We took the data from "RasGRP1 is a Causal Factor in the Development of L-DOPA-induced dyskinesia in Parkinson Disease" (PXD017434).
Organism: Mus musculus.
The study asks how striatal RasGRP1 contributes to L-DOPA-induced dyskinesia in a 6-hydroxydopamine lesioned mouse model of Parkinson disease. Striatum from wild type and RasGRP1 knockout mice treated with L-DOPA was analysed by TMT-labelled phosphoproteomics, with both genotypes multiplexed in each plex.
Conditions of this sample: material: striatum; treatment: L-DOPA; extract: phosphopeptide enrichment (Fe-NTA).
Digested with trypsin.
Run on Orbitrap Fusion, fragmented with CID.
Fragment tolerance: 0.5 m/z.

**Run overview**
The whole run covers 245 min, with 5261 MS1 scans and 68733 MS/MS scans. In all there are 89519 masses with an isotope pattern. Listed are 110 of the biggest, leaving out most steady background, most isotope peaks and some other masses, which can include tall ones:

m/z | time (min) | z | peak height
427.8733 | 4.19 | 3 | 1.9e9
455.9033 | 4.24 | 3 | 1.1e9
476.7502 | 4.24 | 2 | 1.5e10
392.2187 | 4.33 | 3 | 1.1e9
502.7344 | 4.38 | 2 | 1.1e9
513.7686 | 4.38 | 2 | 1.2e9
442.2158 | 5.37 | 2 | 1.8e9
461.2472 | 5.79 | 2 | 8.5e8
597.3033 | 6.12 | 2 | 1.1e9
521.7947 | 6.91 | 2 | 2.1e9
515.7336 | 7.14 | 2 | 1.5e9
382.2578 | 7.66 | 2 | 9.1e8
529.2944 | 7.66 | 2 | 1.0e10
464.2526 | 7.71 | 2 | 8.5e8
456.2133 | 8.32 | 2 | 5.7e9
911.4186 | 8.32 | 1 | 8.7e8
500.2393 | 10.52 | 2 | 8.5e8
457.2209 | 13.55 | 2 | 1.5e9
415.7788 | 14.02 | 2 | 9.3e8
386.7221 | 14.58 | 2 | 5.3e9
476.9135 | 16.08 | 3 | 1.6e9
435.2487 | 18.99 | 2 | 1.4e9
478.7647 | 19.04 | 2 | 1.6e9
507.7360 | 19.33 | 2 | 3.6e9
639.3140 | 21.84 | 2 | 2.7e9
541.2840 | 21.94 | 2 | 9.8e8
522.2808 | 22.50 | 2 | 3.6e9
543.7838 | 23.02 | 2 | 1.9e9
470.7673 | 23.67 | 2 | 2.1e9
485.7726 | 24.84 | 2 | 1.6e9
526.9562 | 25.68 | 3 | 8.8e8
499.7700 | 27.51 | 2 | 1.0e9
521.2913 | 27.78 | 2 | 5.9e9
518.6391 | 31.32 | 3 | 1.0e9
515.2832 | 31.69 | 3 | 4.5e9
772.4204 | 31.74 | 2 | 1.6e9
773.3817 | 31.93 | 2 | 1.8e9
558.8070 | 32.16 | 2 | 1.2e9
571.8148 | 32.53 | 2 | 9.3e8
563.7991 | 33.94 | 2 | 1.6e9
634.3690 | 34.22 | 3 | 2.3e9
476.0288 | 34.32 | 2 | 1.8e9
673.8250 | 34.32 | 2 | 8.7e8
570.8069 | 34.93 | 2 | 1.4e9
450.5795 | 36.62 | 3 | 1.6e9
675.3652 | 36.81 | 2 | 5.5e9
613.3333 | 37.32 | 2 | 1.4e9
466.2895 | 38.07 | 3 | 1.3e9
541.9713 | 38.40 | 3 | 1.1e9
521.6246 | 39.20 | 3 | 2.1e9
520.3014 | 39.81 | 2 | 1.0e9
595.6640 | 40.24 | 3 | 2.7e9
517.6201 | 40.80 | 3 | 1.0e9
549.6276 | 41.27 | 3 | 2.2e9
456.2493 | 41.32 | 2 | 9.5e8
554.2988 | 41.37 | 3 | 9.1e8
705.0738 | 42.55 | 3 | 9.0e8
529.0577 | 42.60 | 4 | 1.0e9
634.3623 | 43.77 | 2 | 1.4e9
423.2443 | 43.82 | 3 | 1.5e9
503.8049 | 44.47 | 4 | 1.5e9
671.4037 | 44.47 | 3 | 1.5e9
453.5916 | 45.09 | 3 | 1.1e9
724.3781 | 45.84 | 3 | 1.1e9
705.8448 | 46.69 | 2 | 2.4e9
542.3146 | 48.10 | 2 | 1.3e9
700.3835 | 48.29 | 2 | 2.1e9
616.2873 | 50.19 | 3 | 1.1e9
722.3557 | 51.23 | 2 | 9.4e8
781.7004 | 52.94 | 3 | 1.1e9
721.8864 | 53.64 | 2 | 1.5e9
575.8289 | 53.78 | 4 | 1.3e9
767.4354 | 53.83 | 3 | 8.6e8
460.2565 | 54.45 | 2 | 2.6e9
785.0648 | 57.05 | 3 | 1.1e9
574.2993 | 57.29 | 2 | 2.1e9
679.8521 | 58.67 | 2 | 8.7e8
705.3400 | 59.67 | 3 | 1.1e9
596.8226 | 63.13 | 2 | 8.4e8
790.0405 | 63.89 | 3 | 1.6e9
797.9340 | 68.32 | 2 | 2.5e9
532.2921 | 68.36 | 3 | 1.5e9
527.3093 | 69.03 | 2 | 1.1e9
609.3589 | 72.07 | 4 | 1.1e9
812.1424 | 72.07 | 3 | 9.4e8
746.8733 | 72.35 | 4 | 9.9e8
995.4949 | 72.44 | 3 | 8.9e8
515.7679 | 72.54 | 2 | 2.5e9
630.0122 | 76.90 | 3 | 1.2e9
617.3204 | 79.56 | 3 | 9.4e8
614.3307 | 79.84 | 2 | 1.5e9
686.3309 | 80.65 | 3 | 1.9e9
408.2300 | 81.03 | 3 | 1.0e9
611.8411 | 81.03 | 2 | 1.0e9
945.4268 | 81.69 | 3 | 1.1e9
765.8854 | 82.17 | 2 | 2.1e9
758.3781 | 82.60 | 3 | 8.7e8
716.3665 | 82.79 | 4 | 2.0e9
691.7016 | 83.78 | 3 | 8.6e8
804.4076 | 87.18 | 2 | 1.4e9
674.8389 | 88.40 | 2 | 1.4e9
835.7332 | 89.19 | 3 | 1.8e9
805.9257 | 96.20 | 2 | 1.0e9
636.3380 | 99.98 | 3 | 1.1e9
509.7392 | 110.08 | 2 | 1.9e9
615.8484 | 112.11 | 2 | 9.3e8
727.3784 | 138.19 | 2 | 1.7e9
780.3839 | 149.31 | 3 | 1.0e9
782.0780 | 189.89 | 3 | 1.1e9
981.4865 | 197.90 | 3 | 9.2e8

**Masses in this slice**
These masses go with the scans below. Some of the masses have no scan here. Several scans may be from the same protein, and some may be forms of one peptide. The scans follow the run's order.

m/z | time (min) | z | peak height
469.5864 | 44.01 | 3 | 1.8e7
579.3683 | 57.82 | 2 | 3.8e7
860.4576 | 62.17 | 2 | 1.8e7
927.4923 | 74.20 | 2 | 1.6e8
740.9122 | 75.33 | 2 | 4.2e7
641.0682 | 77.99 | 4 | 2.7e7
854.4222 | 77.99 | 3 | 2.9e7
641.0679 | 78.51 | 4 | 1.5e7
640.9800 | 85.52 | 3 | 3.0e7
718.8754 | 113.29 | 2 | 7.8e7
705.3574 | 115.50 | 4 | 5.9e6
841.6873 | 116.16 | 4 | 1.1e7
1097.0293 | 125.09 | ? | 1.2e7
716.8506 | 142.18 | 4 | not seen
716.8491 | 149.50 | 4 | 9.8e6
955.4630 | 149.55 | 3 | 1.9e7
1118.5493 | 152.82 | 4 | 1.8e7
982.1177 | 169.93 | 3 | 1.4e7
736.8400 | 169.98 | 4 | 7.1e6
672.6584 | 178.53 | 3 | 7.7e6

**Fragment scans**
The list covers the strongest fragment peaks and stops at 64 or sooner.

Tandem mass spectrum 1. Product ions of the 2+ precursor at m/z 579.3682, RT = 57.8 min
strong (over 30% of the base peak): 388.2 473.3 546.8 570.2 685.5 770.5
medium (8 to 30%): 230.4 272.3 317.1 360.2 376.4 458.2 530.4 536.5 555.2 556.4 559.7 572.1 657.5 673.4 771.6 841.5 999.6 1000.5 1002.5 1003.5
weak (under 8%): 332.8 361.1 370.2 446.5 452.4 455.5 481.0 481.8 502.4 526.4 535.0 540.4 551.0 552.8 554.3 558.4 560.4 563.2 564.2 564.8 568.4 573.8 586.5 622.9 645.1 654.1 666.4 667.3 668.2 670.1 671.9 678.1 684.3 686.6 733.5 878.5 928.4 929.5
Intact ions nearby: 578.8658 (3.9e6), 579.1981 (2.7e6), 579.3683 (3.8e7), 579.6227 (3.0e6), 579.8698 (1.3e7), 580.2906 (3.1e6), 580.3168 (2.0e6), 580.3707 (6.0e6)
Top hit: [TMT6plex]-SAPSIPK[TMT6plex] - strong, 95%
Identified fragments:
m/z 317.1: b1
m/z 360.2: a2
m/z 370.2: b2-H2O
m/z 388.2: b2
m/z 473.3: y2
m/z 554.3: b4-H2O
m/z 568.4: y3-H2O
m/z 570.2: precursor-H2O++
m/z 586.5: y3
m/z 667.3: b5-H2O
m/z 673.4: y4
m/z 685.5: b5
m/z 686.6: b5 isotope
m/z 770.5: y5
m/z 771.6: y5 isotope
m/z 841.5: y6

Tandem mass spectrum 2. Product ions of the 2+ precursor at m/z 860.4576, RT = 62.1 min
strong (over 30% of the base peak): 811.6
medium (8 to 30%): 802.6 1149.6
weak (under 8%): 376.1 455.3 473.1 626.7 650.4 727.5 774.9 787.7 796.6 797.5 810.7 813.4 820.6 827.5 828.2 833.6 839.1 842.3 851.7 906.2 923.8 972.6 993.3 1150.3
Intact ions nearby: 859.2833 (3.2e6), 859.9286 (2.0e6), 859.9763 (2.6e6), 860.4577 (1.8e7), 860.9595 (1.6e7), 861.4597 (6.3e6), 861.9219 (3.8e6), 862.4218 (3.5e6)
Top hit: [TMT6plex]-SSS[Phospho]PEPVTHLK[TMT6plex] - moderate, 70%; [TMT6plex]-S[Phospho]SSPEPVTHLK[TMT6plex] - very weak, 15%; [TMT6plex]-SS[Phospho]SPEPVTHLK[TMT6plex] - very weak, 10%
Identified fragments under the best match:
m/z 473.1: b3-H3PO4
m/z 727.5: y4
m/z 796.6: b6-H3PO4
m/z 811.6: precursor-H3PO4++
m/z 851.7: precursor-H2O++
m/z 923.8: y6
m/z 1149.6: y8

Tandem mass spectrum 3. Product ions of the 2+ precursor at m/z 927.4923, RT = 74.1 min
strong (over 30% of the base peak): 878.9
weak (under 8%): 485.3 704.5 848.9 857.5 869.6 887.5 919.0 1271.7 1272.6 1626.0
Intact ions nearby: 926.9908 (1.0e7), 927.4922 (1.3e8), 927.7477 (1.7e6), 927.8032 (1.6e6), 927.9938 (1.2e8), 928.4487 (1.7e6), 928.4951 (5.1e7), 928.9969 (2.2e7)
Top hit: [TMT6plex]-EGS[Phospho]PLK[TMT6plex]EESLAR - weak, 60%; another sequence or form - weak, 40%
Identified fragments:
m/z 485.3: b3-H3PO4
m/z 704.5: y6
m/z 878.9: precursor-H3PO4++
m/z 1271.7: y9
m/z 1272.6: y9 isotope

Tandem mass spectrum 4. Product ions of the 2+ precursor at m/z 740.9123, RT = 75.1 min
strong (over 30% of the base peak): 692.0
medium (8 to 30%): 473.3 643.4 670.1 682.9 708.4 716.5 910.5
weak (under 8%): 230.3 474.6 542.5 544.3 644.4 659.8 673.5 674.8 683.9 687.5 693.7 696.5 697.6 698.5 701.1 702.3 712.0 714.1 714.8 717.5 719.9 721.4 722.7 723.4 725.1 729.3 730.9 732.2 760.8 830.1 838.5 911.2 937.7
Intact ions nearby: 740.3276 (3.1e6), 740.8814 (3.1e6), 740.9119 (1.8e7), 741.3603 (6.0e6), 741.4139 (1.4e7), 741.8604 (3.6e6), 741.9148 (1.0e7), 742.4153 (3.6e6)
Top hit: [TMT6plex]-SGVAVPTS[Phospho]PK[TMT6plex] - strong, 90%; [TMT6plex]-SGVAVPT[Phospho]SPK[TMT6plex] - very weak, 5%
Identified fragments under the best match:
m/z 473.3: y2 or b3
m/z 542.5: y3-H3PO4
m/z 544.3: b4
m/z 643.4: b5 or y4-H3PO4
m/z 692.0: precursor-H3PO4++
m/z 838.5: y5
m/z 910.5: b8-H3PO4 or y7-H3PO4

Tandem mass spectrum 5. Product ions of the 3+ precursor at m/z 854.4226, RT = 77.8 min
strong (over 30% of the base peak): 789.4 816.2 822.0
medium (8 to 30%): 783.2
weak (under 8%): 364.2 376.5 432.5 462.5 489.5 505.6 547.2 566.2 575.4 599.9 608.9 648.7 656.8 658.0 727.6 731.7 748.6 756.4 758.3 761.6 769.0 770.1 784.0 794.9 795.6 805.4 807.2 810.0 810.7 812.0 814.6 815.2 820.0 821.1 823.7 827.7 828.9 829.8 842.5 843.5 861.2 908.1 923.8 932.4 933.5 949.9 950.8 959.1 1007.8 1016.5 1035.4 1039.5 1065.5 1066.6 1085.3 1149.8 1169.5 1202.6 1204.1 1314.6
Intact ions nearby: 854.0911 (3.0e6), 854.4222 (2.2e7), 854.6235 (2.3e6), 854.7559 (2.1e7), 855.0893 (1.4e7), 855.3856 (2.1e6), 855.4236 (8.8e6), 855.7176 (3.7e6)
Top hit: [TMT6plex]-SDDS[Phospho]K[TMT6plex]SSS[Phospho]PEPVTHLK[TMT6plex] - very weak, 30%; [TMT6plex]-SDDSK[TMT6plex]S[Phospho]SS[Phospho]PEPVTHLK[TMT6plex] - very weak, 25%; [TMT6plex]-SDDSK[TMT6plex]SS[Phospho]S[Phospho]PEPVTHLK[TMT6plex] - very weak, 20%; [TMT6plex]-SDDS[Phospho]K[TMT6plex]S[Phospho]SSPEPVTHLK[TMT6plex] - very weak, 5%; another sequence or form - very weak, 20%
Identified fragments under the best match:
m/z 376.5: y1
m/z 462.5: y6++
m/z 489.5: y2
m/z 547.2: b3
m/z 575.4: y8++
m/z 822.0: precursor-H3PO4+++
m/z 923.8: y6
m/z 959.1: y13-H3PO4++
m/z 1149.8: y8
m/z 1314.6: b8-H3PO4

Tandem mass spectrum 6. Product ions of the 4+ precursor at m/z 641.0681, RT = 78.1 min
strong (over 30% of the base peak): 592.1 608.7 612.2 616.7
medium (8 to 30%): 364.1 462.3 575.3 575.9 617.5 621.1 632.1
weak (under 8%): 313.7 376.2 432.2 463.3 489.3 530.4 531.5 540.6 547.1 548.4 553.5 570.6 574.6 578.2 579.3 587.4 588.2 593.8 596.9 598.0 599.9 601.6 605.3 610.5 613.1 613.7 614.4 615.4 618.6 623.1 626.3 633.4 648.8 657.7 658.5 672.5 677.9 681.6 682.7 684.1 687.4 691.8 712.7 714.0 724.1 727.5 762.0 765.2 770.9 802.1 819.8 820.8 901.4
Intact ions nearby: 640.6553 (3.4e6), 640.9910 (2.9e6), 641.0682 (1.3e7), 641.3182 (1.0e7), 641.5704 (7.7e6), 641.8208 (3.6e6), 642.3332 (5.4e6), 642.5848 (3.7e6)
Top hit: [TMT6plex]-SDDS[Phospho]K[TMT6plex]SSS[Phospho]PEPVTHLK[TMT6plex] - very weak, 30%; [TMT6plex]-SDDSK[TMT6plex]S[Phospho]SS[Phospho]PEPVTHLK[TMT6plex] - very weak, 25%; [TMT6plex]-SDDSK[TMT6plex]SS[Phospho]S[Phospho]PEPVTHLK[TMT6plex] - very weak, 15%; [TMT6plex]-SDDS[Phospho]K[TMT6plex]S[Phospho]SSPEPVTHLK[TMT6plex] - very weak, 10%; another sequence or form - very weak, 20%
Identified fragments under the best match:
m/z 364.1: y4++
m/z 376.2: y1
m/z 432.2: b2
m/z 462.3: y6++
m/z 489.3: y2
m/z 547.1: b3
m/z 575.3: y8++
m/z 616.7: precursor-H3PO4++++
m/z 626.3: y3
m/z 727.5: y4
m/z 770.9: b10-H3PO4++

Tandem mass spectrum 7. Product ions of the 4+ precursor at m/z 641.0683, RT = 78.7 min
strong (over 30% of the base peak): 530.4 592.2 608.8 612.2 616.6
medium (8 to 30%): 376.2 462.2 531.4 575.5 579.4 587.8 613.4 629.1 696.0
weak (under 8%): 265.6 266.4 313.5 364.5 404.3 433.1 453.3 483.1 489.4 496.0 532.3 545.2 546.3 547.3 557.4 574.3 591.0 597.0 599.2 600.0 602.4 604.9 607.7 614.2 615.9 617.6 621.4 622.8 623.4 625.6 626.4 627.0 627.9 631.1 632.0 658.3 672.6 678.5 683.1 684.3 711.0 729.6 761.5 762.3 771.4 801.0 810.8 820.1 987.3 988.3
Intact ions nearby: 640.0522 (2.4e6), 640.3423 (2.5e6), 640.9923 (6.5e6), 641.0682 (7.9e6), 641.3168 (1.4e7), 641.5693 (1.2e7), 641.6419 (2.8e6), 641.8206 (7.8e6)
Top hit: [TMT6plex]-SDDSK[TMT6plex]S[Phospho]SS[Phospho]PEPVTHLK[TMT6plex] - very weak, 35%; [TMT6plex]-SDDS[Phospho]K[TMT6plex]SSS[Phospho]PEPVTHLK[TMT6plex] - very weak, 25%; [TMT6plex]-SDDSK[TMT6plex]SS[Phospho]S[Phospho]PEPVTHLK[TMT6plex] - very weak, 20%; [TMT6plex]-S[Phospho]DDSK[TMT6plex]SSS[Phospho]PEPVTHLK[TMT6plex] - very weak, 10%
Identified fragments under the best match:
m/z 376.2: y1
m/z 404.3: a2
m/z 462.2: y6++
m/z 489.4: y2
m/z 547.3: b3
m/z 575.5: y8++
m/z 616.6: precursor-H3PO4++++
m/z 626.4: y3

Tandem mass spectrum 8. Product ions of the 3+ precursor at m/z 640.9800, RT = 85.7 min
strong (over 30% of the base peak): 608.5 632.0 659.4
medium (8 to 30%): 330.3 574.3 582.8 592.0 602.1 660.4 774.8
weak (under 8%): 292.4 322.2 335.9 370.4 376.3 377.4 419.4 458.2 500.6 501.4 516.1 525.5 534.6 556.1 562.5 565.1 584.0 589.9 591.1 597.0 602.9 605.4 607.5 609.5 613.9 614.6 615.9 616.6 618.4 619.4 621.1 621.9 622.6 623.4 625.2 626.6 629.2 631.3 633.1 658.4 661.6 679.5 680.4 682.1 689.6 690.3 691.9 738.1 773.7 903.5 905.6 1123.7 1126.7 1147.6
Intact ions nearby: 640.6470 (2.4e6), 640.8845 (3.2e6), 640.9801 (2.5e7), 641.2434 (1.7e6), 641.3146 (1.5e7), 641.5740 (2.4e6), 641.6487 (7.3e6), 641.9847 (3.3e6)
Top hit: [TMT6plex]-RQS[Phospho]SSYEDPWK[TMT6plex] - weak, 55%; [TMT6plex]-RQSS[Phospho]SYEDPWK[TMT6plex] - very weak, 30%; [TMT6plex]-RQSSS[Phospho]YEDPWK[TMT6plex] - very weak, 10%
Identified fragments under the best match:
m/z 292.4: b3-H3PO4++
m/z 330.3: y3++
m/z 335.9: b4-H3PO4++
m/z 376.3: y1
m/z 377.4: y1 isotope
m/z 562.5: y2
m/z 574.3: b7++
m/z 582.8: b8-H3PO4++
m/z 608.5: precursor-H3PO4+++
m/z 631.3: b9-H3PO4++
m/z 632.0: b8++
m/z 659.4: y3
m/z 660.4: y3 isotope
m/z 680.4: b9++
m/z 903.5: y5

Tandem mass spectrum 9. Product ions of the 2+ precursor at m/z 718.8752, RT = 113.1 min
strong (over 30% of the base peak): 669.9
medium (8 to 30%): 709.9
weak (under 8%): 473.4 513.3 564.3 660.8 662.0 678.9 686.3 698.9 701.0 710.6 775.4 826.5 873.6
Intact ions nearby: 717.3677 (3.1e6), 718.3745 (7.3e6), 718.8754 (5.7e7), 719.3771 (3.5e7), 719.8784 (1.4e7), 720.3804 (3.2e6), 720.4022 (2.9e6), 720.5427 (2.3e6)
Top hit: [TMT6plex]-TLS[Phospho]FDTSK[TMT6plex] - weak, 60%; [TMT6plex]-T[Phospho]LSFDTSK[TMT6plex] - very weak, 30%
Identified fragments under the best match:
m/z 513.3: b3-H3PO4
m/z 564.3: y3
m/z 669.9: precursor-H3PO4++
m/z 709.9: precursor-H2O++
m/z 775.4: b5-H3PO4
m/z 826.5: y5

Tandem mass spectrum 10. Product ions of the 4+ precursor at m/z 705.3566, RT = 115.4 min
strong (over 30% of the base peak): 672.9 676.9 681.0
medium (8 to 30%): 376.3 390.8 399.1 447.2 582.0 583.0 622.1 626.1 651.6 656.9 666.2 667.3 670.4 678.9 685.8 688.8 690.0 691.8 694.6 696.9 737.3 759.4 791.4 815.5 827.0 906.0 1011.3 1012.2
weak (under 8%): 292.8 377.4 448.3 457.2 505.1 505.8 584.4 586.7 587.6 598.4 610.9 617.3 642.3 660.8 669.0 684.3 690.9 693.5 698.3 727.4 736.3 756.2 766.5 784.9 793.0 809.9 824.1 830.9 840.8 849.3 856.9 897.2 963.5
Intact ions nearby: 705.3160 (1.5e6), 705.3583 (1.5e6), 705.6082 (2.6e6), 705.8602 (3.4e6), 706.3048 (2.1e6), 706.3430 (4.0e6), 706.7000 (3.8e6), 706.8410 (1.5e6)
Top hit: [TMT6plex]-NVIIWGNHSS[Phospho]TQYPDVNHAK[TMT6plex] - very weak, 35%; [TMT6plex]-NVIIWGNHSSTQY[Phospho]PDVNHAK[TMT6plex] - very weak, 25%; [TMT6plex]-NVIIWGNHSST[Phospho]QYPDVNHAK[TMT6plex] - very weak, 20%; [TMT6plex]-NVIIWGNHS[Phospho]STQYPDVNHAK[TMT6plex] - very weak, 15%
Identified fragments under the best match:
m/z 376.3: y1
m/z 447.2: y2
m/z 448.3: y2 isotope
m/z 584.4: y3
m/z 626.1: b9++
m/z 681.0: precursor-H3PO4++++
m/z 698.3: y4
m/z 784.9: y11++
m/z 824.1: b12++
m/z 1011.3: b15++

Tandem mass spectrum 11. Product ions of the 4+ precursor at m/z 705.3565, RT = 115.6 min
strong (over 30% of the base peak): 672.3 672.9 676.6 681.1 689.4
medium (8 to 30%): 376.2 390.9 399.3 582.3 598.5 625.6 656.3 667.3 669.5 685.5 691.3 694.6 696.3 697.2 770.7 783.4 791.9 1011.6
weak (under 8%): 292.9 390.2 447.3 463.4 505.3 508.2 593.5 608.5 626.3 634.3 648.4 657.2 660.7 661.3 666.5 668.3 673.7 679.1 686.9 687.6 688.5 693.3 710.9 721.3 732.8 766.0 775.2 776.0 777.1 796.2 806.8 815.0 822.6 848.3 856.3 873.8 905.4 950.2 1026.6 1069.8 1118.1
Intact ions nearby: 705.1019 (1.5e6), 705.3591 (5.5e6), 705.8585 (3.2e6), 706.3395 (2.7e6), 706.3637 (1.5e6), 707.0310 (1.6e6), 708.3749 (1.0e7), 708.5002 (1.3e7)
Top hit: [TMT6plex]-NVIIWGNHSS[Phospho]TQYPDVNHAK[TMT6plex] - weak, 40%; [TMT6plex]-NVIIWGNHSST[Phospho]QYPDVNHAK[TMT6plex] - very weak, 20%; [TMT6plex]-NVIIWGNHSSTQY[Phospho]PDVNHAK[TMT6plex] - very weak, 20%; [TMT6plex]-NVIIWGNHS[Phospho]STQYPDVNHAK[TMT6plex] - very weak, 20%
Identified fragments under the best match:
m/z 376.2: y1
m/z 399.3: y5++
m/z 447.3: y2
m/z 582.3: b8++
m/z 598.5: y13+++
m/z 660.7: b10-H3PO4++
m/z 669.5: b4
m/z 681.1: precursor-H3PO4++++
m/z 710.9: b11-H3PO4++
m/z 775.2: b12-H3PO4++
m/z 1011.6: b15++
m/z 1118.1: b17++

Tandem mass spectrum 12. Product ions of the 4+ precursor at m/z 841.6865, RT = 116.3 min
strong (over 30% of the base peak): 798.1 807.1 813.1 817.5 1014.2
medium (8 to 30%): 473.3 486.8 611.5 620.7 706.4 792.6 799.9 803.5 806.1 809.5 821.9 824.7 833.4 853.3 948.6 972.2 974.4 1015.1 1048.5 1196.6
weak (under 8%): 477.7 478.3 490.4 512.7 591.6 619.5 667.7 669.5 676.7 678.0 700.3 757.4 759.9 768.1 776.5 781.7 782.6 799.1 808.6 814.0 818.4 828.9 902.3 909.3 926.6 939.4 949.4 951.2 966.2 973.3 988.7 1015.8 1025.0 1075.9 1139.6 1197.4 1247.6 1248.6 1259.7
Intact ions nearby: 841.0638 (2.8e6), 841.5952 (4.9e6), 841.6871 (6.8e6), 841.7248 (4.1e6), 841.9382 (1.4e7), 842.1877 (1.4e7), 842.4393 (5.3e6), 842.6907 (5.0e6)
Top hit: [TMT6plex]-TSSDHTNPTS[Phospho]PLLVK[TMT6plex]PSDLSEENK[TMT6plex] - strong, 90%
Identified fragments:
m/z 473.3: y2-NH3
m/z 486.8: b7++
m/z 490.4: y2
m/z 619.5: y3
m/z 620.7: b10-H3PO4++
m/z 706.4: b15+++ or b16-H3PO4+++
m/z 757.4: b5
m/z 798.1: y17+++
m/z 806.1: b18+++
m/z 817.5: precursor-H3PO4++++
m/z 821.9: b13-H2O++
m/z 909.3: y12++
m/z 948.6: y6
m/z 949.4: y6 isotope
m/z 1014.2: y14++
m/z 1196.6: y17++
m/z 1247.6: y9
m/z 1248.6: y9 isotope
m/z 1259.7: b20-H3PO4++

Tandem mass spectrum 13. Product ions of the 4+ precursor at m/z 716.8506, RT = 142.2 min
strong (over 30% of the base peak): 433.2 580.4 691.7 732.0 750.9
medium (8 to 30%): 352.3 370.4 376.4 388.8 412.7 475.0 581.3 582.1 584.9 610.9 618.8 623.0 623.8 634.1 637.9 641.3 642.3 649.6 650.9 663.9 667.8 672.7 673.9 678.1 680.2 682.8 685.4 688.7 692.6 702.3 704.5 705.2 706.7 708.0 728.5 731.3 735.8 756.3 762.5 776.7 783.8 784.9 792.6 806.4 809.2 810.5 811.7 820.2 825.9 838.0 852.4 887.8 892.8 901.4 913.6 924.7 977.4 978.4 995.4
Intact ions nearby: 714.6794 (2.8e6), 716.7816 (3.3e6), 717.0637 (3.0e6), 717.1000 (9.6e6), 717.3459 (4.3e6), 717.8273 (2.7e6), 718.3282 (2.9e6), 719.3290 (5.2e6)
Top hit: [TMT6plex]-EDS[Phospho]PLGSPGSQPGTPDEQPVFGK[TMT6plex] - strong, 85%; [TMT6plex]-EDSPLGS[Phospho]PGSQPGTPDEQPVFGK[TMT6plex] - very weak, 10%
Identified fragments under the best match:
m/z 376.4: y1
m/z 433.2: y2
m/z 580.4: y3
m/z 581.3: y3 isotope
m/z 634.1: b11-H3PO4++
m/z 641.3: b3
m/z 642.3: b3 isotope
m/z 682.8: b11++ or b12-H3PO4++
m/z 731.3: b12++
m/z 750.9: y12++
m/z 776.7: y5
m/z 977.4: b7-H2O
m/z 978.4: b7-H2O isotope
m/z 995.4: b7

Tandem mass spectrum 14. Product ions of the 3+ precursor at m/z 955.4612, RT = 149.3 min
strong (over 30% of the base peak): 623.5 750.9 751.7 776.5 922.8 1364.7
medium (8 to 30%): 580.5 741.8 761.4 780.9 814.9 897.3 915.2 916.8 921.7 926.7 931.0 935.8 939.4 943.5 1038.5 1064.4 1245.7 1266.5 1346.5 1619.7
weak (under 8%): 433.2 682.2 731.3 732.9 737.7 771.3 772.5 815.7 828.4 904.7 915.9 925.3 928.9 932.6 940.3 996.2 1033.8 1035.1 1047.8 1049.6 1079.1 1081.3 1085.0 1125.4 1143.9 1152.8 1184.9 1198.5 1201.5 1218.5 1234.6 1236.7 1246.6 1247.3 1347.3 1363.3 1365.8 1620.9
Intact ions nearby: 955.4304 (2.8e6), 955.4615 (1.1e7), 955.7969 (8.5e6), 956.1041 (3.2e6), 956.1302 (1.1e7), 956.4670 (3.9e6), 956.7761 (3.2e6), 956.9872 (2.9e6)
The same neutral mass as scan 13, at another charge, but 7 min later. A modification may sit on another residue here, which would move the fragments between the two sites. The peaks in common include that scan's b12++, y2, y3, y5 and y12++.
Top hit: [TMT6plex]-EDSPLGS[Phospho]PGSQPGTPDEQPVFGK[TMT6plex] - strong, 85%; [TMT6plex]-EDS[Phospho]PLGSPGSQPGTPDEQPVFGK[TMT6plex] - very weak, 10%
Identified fragments under the best match:
m/z 433.2: y2
m/z 580.5: y3
m/z 623.5: y9++
m/z 731.3: b12++
m/z 741.8: y12-H2O++
m/z 750.9: y12++
m/z 761.4: b14-H3PO4++
m/z 771.3: b5
m/z 776.5: y5
m/z 814.9: y13++
m/z 828.4: b6
m/z 897.3: b7-H3PO4
m/z 904.7: y6
m/z 916.8: b16++
m/z 922.8: precursor-H3PO4+++
m/z 926.7: y16-H2O++
m/z 935.8: y16++
m/z 996.2: b18-H3PO4++
m/z 1038.5: y18-H2O++
m/z 1047.8: y18++
m/z 1152.8: y20++
m/z 1218.5: b10-H2O
m/z 1245.7: y9
m/z 1246.6: y9 isotope
m/z 1266.5: b11-H3PO4
m/z 1346.5: y10 or b11-H2O
m/z 1364.7: b11
m/z 1365.8: b11 isotope
m/z 1619.7: b14
m/z 1620.9: b14 isotope

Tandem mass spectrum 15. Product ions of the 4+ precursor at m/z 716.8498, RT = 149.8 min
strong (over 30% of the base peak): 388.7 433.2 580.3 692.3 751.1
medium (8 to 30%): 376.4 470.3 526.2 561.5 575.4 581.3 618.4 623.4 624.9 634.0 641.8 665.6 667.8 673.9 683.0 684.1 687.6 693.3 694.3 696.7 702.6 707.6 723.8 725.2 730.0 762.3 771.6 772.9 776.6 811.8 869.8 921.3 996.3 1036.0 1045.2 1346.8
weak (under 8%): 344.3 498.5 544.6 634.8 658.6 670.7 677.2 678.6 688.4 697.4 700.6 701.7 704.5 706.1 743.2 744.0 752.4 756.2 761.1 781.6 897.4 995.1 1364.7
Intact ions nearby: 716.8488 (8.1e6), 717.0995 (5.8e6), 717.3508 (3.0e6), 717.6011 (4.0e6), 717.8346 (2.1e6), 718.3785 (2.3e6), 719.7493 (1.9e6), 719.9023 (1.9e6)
Same precursor as scan 13, but 8 min later. A modification may sit on another residue here, which would move the fragments between the two sites. Shared peaks include that scan's y1, y2, y3, y5 and y12++.
Top hit: [TMT6plex]-EDSPLGS[Phospho]PGSQPGTPDEQPVFGK[TMT6plex] - strong, 85%; [TMT6plex]-EDS[Phospho]PLGSPGSQPGTPDEQPVFGK[TMT6plex] - very weak, 10%
Identified fragments under the best match:
m/z 376.4: y1
m/z 388.7: y5++
m/z 433.2: y2
m/z 580.3: y3
m/z 581.3: y3 isotope
m/z 623.4: y9++
m/z 634.0: b11-H3PO4++
m/z 673.9: b11-H2O++ or y10++
m/z 683.0: b11++
m/z 692.3: precursor-H3PO4++++
m/z 702.6: y11++
m/z 751.1: y12++
m/z 771.6: b5
m/z 776.6: y5
m/z 897.4: b7-H3PO4
m/z 996.3: b18-H3PO4++
m/z 1036.0: b18-H2O++
m/z 1045.2: b18++
m/z 1346.8: y10
m/z 1364.7: b11

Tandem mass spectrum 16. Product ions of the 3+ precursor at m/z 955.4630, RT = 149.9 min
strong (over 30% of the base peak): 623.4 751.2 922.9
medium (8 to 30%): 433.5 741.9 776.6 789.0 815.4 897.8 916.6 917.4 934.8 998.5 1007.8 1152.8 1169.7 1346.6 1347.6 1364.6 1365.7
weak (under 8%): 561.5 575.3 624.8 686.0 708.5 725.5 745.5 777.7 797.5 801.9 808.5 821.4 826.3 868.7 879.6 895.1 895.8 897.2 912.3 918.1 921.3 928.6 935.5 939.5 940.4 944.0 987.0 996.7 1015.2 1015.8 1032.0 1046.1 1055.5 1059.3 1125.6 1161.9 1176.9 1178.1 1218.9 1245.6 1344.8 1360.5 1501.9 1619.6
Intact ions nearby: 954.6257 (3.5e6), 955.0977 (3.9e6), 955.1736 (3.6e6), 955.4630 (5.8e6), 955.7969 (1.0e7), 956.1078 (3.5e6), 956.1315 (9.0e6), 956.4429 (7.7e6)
Same neutral mass as scan 15, in a different charge state and at about the same time. Recurring here: that scan's b11, y2, y5, y9++, y10 and y12++.
Top hit: [TMT6plex]-EDSPLGS[Phospho]PGSQPGTPDEQPVFGK[TMT6plex] - moderate, 75%; [TMT6plex]-EDS[Phospho]PLGSPGSQPGTPDEQPVFGK[TMT6plex] - very weak, 10%
Identified fragments under the best match:
m/z 433.5: y2
m/z 623.4: y9++
m/z 741.9: y12-H2O++
m/z 751.2: y12++
m/z 776.6: y5
m/z 777.7: y5 isotope
m/z 815.4: y13++
m/z 916.6: b16++
m/z 922.9: precursor-H3PO4+++
m/z 935.5: y16++
m/z 998.5: y18-H3PO4++
m/z 1152.8: y20++
m/z 1346.6: y10
m/z 1347.6: b11-NH3
m/z 1364.6: b11
m/z 1365.7: b11 isotope
m/z 1619.6: b14

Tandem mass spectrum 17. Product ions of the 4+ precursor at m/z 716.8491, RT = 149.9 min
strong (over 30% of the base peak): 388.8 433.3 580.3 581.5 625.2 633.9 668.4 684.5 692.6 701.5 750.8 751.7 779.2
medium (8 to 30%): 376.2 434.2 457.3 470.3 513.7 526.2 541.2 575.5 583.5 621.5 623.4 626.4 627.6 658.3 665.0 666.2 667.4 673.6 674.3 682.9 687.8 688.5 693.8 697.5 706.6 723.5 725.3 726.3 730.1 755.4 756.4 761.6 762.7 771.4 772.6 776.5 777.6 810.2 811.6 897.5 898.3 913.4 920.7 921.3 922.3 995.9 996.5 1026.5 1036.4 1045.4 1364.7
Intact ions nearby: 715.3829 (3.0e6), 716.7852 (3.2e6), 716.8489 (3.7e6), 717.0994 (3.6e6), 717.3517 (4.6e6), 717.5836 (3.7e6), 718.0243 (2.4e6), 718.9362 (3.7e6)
The same precursor as scan 15 and at about the same time. Shared peaks include that scan's b11++, y1, y2, y3, y5, y5++, y9++ and y12++.
Top hit: [TMT6plex]-EDSPLGS[Phospho]PGSQPGTPDEQPVFGK[TMT6plex] - moderate, 75%; [TMT6plex]-EDS[Phospho]PLGSPGSQPGTPDEQPVFGK[TMT6plex] - very weak, 10%; another sequence or form - very weak, 15%
Identified fragments under the best match:
m/z 376.2: y1
m/z 388.8: y5++
m/z 433.3: y2
m/z 434.2: y2 isotope
m/z 580.3: y3
m/z 581.5: y3 isotope
m/z 623.4: y9++
m/z 633.9: b11-H3PO4++
m/z 658.3: b4
m/z 682.9: b11++
m/z 692.6: precursor-H3PO4++++
m/z 750.8: y12++
m/z 761.6: b14-H3PO4++
m/z 771.4: b5
m/z 776.5: y5
m/z 897.5: b7-H3PO4
m/z 995.9: b18-H3PO4++
m/z 1364.7: b11

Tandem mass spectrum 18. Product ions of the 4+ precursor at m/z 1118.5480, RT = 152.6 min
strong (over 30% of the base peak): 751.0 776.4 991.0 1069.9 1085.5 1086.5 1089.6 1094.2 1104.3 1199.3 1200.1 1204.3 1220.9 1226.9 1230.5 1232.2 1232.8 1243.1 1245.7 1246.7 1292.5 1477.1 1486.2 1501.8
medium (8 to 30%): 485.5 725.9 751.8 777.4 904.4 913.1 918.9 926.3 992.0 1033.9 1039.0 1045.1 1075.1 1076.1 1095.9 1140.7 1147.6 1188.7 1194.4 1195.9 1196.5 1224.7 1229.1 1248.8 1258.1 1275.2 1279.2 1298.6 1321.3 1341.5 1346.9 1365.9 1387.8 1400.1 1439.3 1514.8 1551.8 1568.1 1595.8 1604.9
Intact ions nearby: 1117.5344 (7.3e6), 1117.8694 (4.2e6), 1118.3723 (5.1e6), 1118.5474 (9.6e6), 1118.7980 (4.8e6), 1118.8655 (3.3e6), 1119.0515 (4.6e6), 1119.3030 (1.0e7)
Top hit: [TMT6plex]-EGS[Phospho]PLK[TMT6plex]EESLAREDS[Phospho]PLGSPGSQPGTPDEQPVFGK[TMT6plex] at M+1 - weak, 40%; [TMT6plex]-EGS[Phospho]PLK[TMT6plex]EESLAREDSPLGS[Phospho]PGSQPGTPDEQPVFGK[TMT6plex] at M+1 - very weak, 15%; [TMT6plex]-EGS[Phospho]PLK[TMT6plex]EES[Phospho]LAREDSPLGSPGSQPGTPDEQPVFGK[TMT6plex] at M+1 - very weak, 10%; [TMT6plex]-EGSPLK[TMT6plex]EESLAREDS[Phospho]PLGS[Phospho]PGSQPGTPDEQPVFGK[TMT6plex] at M+1 - very weak, 5%; another sequence or form - very weak, 30%
Identified fragments under the best match:
m/z 751.0: y12++
m/z 776.4: y5
m/z 777.4: y5 isotope
m/z 904.4: y6
m/z 991.0: b23+++
m/z 1075.1: b15-H3PO4++ or y29-H3PO4+++
m/z 1076.1: b26+++
m/z 1094.2: precursor-H3PO4++++
m/z 1196.5: y21++
m/z 1226.9: y30+++
m/z 1229.1: b17++
m/z 1245.7: y9
m/z 1246.7: y9 isotope
m/z 1248.8: b18-H2O++
m/z 1346.9: y10 or b33+++
m/z 1439.3: y26-H3PO4++
m/z 1486.2: b23++

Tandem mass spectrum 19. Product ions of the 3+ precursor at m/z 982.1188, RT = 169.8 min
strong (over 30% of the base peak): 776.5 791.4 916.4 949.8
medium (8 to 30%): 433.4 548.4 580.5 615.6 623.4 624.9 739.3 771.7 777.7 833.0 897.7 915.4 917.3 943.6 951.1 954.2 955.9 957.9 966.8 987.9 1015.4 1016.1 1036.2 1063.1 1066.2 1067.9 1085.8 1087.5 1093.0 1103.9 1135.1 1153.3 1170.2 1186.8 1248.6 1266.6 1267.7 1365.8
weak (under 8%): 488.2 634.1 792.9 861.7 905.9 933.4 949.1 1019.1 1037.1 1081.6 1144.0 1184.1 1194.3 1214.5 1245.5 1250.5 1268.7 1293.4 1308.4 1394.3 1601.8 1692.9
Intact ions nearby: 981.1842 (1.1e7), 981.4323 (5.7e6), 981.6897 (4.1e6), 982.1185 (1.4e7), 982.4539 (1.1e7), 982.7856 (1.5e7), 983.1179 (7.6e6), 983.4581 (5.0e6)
Relative to scan 13, this peptide measures about 79.96 Da heavier. Recurring here: that scan's y2, y3 and y5. Moved by the same mass, divided by the ion's charge: that scan's y12++ to 791.4.
Top hit: [TMT6plex]-EDSPLGSPGS[Phospho]QPGT[Phospho]PDEQPVFGK[TMT6plex] - moderate, 70%; [TMT6plex]-EDSPLGS[Phospho]PGSQPGT[Phospho]PDEQPVFGK[TMT6plex] - very weak, 25%; [TMT6plex]-EDS[Phospho]PLGSPGSQPGT[Phospho]PDEQPVFGK[TMT6plex] - very weak, 5%
Identified fragments under the best match:
m/z 433.4: y2
m/z 580.5: y3
m/z 623.4: y9++
m/z 634.1: b11-H3PO4++
m/z 776.5: y5
m/z 791.4: y12++
m/z 915.4: b7
m/z 949.8: precursor-H3PO4+++
m/z 957.9: y15-H2O++
m/z 966.8: y15++ or y16-H3PO4++
m/z 1015.4: y16++
m/z 1036.2: b18-H3PO4++
m/z 1087.5: y18++
m/z 1135.1: y19-H2O++
m/z 1245.5: y9
m/z 1266.6: b11-H3PO4
m/z 1267.7: b11-H3PO4 isotope
m/z 1293.4: y22++
m/z 1601.8: b14-H3PO4

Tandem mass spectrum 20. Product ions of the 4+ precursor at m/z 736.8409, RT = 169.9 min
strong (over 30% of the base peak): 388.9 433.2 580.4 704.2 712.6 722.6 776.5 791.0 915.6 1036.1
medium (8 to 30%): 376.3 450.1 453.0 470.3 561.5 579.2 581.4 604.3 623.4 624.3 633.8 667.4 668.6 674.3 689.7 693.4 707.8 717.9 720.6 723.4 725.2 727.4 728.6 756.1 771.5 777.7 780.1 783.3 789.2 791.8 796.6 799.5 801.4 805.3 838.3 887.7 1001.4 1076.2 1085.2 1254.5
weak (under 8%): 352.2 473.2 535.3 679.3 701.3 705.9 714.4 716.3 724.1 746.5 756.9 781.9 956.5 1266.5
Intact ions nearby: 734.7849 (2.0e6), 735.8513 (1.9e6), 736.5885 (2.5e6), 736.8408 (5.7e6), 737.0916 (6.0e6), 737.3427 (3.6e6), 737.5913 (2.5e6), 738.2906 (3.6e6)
Compared with scan 13, this peptide measures about 79.96 Da heavier. Recurring here: that scan's y1, y2, y3 and y5. Shifted by that mass, divided by the ion's charge: that scan's y12++ to 791.0.
Top hit: [TMT6plex]-EDSPLGSPGS[Phospho]QPGT[Phospho]PDEQPVFGK[TMT6plex] - moderate, 70%; [TMT6plex]-EDSPLGS[Phospho]PGSQPGT[Phospho]PDEQPVFGK[TMT6plex] - very weak, 25%
Identified fragments under the best match:
m/z 376.3: y1
m/z 388.9: y5++
m/z 433.2: y2
m/z 453.0: y6++
m/z 535.3: b9++
m/z 561.5: b3
m/z 580.4: y3
m/z 581.4: y3 isotope
m/z 623.4: y9++
m/z 633.8: b11-H3PO4++
m/z 679.3: y4
m/z 712.6: precursor-H3PO4++++
m/z 722.6: b12-H2O++
m/z 771.5: b5
m/z 776.5: y5
m/z 777.7: y5 isotope
m/z 781.9: y12-H2O++
m/z 791.0: y12++
m/z 801.4: b14-H3PO4++
m/z 915.6: b7
m/z 956.5: b16++
m/z 1036.1: b18-H3PO4++
m/z 1076.2: b18-H2O++
m/z 1085.2: b18++
m/z 1266.5: b11-H3PO4

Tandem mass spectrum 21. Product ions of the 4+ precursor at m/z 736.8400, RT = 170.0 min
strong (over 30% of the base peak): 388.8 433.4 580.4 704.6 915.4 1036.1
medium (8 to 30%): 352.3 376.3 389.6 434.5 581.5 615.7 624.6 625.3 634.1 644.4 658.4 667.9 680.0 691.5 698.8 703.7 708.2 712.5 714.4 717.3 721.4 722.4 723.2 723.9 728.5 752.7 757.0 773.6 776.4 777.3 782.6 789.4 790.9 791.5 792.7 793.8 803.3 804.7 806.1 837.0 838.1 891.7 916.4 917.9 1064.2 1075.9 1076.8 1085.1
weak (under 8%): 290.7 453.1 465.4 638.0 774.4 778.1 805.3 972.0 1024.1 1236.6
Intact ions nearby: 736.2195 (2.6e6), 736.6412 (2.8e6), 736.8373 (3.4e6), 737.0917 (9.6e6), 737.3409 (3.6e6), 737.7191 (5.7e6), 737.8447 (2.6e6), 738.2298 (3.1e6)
Relative to scan 13, the neutral mass is about 79.96 Da heavier. The peaks in common include scan 13's y1, y2, y3 and y5. Moved by the same mass, divided by the ion's charge: scan 13's y12++ to 790.9.
Top hit: [TMT6plex]-EDSPLGSPGS[Phospho]QPGT[Phospho]PDEQPVFGK[TMT6plex] - weak, 50%; [TMT6plex]-EDSPLGS[Phospho]PGSQPGT[Phospho]PDEQPVFGK[TMT6plex] - very weak, 25%; [TMT6plex]-EDS[Phospho]PLGSPGSQPGT[Phospho]PDEQPVFGK[TMT6plex] - very weak, 10%; another sequence or form - very weak, 15%
Identified fragments under the best match:
m/z 290.7: y3++
m/z 376.3: y1
m/z 388.8: y5++
m/z 433.4: y2
m/z 434.5: y2 isotope
m/z 453.1: y6++
m/z 580.4: y3
m/z 581.5: y3 isotope
m/z 634.1: b11-H3PO4++
m/z 658.4: b4
m/z 712.5: precursor-H3PO4++++
m/z 722.4: b12-H2O++
m/z 776.4: y5
m/z 777.3: y5 isotope
m/z 790.9: y12++
m/z 806.1: y13-H3PO4++
m/z 915.4: b7
m/z 916.4: b7 isotope
m/z 972.0: b17-H3PO4++
m/z 1036.1: b18-H3PO4++
m/z 1236.6: b10

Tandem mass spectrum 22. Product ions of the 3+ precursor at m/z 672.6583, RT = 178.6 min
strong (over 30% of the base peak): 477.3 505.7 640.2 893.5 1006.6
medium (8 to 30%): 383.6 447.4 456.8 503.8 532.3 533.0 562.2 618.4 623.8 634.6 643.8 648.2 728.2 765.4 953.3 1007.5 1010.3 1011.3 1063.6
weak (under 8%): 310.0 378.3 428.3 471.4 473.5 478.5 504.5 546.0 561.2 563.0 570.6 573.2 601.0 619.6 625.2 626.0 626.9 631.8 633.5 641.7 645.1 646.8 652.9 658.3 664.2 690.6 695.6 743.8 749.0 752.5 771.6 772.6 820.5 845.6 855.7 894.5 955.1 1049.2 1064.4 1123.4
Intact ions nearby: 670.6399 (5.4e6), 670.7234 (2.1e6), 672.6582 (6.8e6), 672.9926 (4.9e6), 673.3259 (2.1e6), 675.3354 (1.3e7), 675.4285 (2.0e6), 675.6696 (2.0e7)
Top hit: [TMT6plex]-LQFFQIGPQS[Phospho]PC[Carbamidomethyl]ER - very strong, 99%
Identified fragments:
m/z 428.3: y7-H3PO4++
m/z 447.4: b5++
m/z 456.8: y8-H3PO4++
m/z 471.4: b2
m/z 477.3: y7++
m/z 503.8: b6++
m/z 505.7: y8++
m/z 532.3: b7++
m/z 561.2: y4
m/z 562.2: y9++
m/z 618.4: b3
m/z 619.6: b3 isotope
m/z 640.2: precursor-H3PO4+++
m/z 728.2: y5
m/z 765.4: b4
m/z 893.5: b5
m/z 894.5: b5 isotope
m/z 953.3: y7
m/z 1006.6: b6
m/z 1007.5: b6 isotope
m/z 1010.3: y8
m/z 1011.3: y8 isotope
m/z 1063.6: b7
m/z 1123.4: y9

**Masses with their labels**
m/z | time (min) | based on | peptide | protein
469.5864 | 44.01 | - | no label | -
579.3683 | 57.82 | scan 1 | [TMT6plex]-SAPSIPK[TMT6plex] | Mdh1
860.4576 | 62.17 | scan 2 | [TMT6plex]-SSS[Phospho]PEPVTHLK[TMT6plex] (site uncertain) | Arhgap1
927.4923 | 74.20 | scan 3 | [TMT6plex]-EGS[Phospho]PLK[TMT6plex]EESLAR (uncertain) | Ermn, if the peptide is right
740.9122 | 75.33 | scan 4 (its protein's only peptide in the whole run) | [TMT6plex]-SGVAVPTS[Phospho]PK[TMT6plex] (site uncertain) | Pdcd4 (rests on one peptide)
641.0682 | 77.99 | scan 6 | [TMT6plex]-SDDS[Phospho]K[TMT6plex]SSS[Phospho]PEPVTHLK[TMT6plex] (only a guess) | Arhgap1, if the peptide is right
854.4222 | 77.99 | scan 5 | [TMT6plex]-SDDS[Phospho]K[TMT6plex]SSS[Phospho]PEPVTHLK[TMT6plex] (only a guess) | Arhgap1, if the peptide is right
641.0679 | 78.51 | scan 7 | [TMT6plex]-SDDSK[TMT6plex]S[Phospho]SS[Phospho]PEPVTHLK[TMT6plex] (site uncertain) | Arhgap1
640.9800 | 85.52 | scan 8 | [TMT6plex]-RQS[Phospho]SSYEDPWK[TMT6plex] (site uncertain) | Reps1
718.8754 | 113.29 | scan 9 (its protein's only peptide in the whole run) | [TMT6plex]-TLS[Phospho]FDTSK[TMT6plex] (site uncertain) | Rab11fip2 (rests on one peptide)
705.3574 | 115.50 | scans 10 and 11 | [TMT6plex]-NVIIWGNHSS[Phospho]TQYPDVNHAK[TMT6plex] (site uncertain) | Mdh1
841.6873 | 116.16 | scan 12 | [TMT6plex]-TSSDHTNPTS[Phospho]PLLVK[TMT6plex]PSDLSEENK[TMT6plex] | Reps1
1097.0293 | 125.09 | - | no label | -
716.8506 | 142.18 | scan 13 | [TMT6plex]-EDS[Phospho]PLGSPGSQPGTPDEQPVFGK[TMT6plex] (site uncertain) | Ermn
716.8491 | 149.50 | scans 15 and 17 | [TMT6plex]-EDSPLGS[Phospho]PGSQPGTPDEQPVFGK[TMT6plex] (site uncertain) | Ermn
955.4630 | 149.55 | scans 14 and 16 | [TMT6plex]-EDSPLGS[Phospho]PGSQPGTPDEQPVFGK[TMT6plex] (site uncertain) | Ermn
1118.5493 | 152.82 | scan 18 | [TMT6plex]-EGS[Phospho]PLK[TMT6plex]EESLAREDS[Phospho]PLGSPGSQPGTPDEQPVFGK[TMT6plex] at M+1 (only a guess) | Ermn, if the peptide is right
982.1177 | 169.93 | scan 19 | [TMT6plex]-EDSPLGSPGS[Phospho]QPGT[Phospho]PDEQPVFGK[TMT6plex] (site uncertain) | Ermn
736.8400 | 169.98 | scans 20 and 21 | [TMT6plex]-EDSPLGSPGS[Phospho]QPGT[Phospho]PDEQPVFGK[TMT6plex] (site uncertain) | Ermn
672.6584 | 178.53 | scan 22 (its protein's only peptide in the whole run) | [TMT6plex]-LQFFQIGPQS[Phospho]PC[Carbamidomethyl]ER | Ank3 (rests on one peptide)

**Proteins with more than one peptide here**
- Scans 1, 10 and 11: 2 peptides of Malate dehydrogenase, cytoplasmic (Mdh1, P14152). These scans cover residues 143-149 and 180-199 of its 334 residues.
- Scans 2 and 7: 2 peptides of Rho GTPase-activating protein 1 (Arhgap1, Q5FWK3). These scans cover residues 44-59 of its 439 residues. Scans 5 and 6 may belong here too.
- Scans 8 and 12: 2 peptides of RalBP1-associated Eps domain-containing protein 1 (Reps1, O54916). These scans cover residues 270-280 and 473-496 of its 795 residues.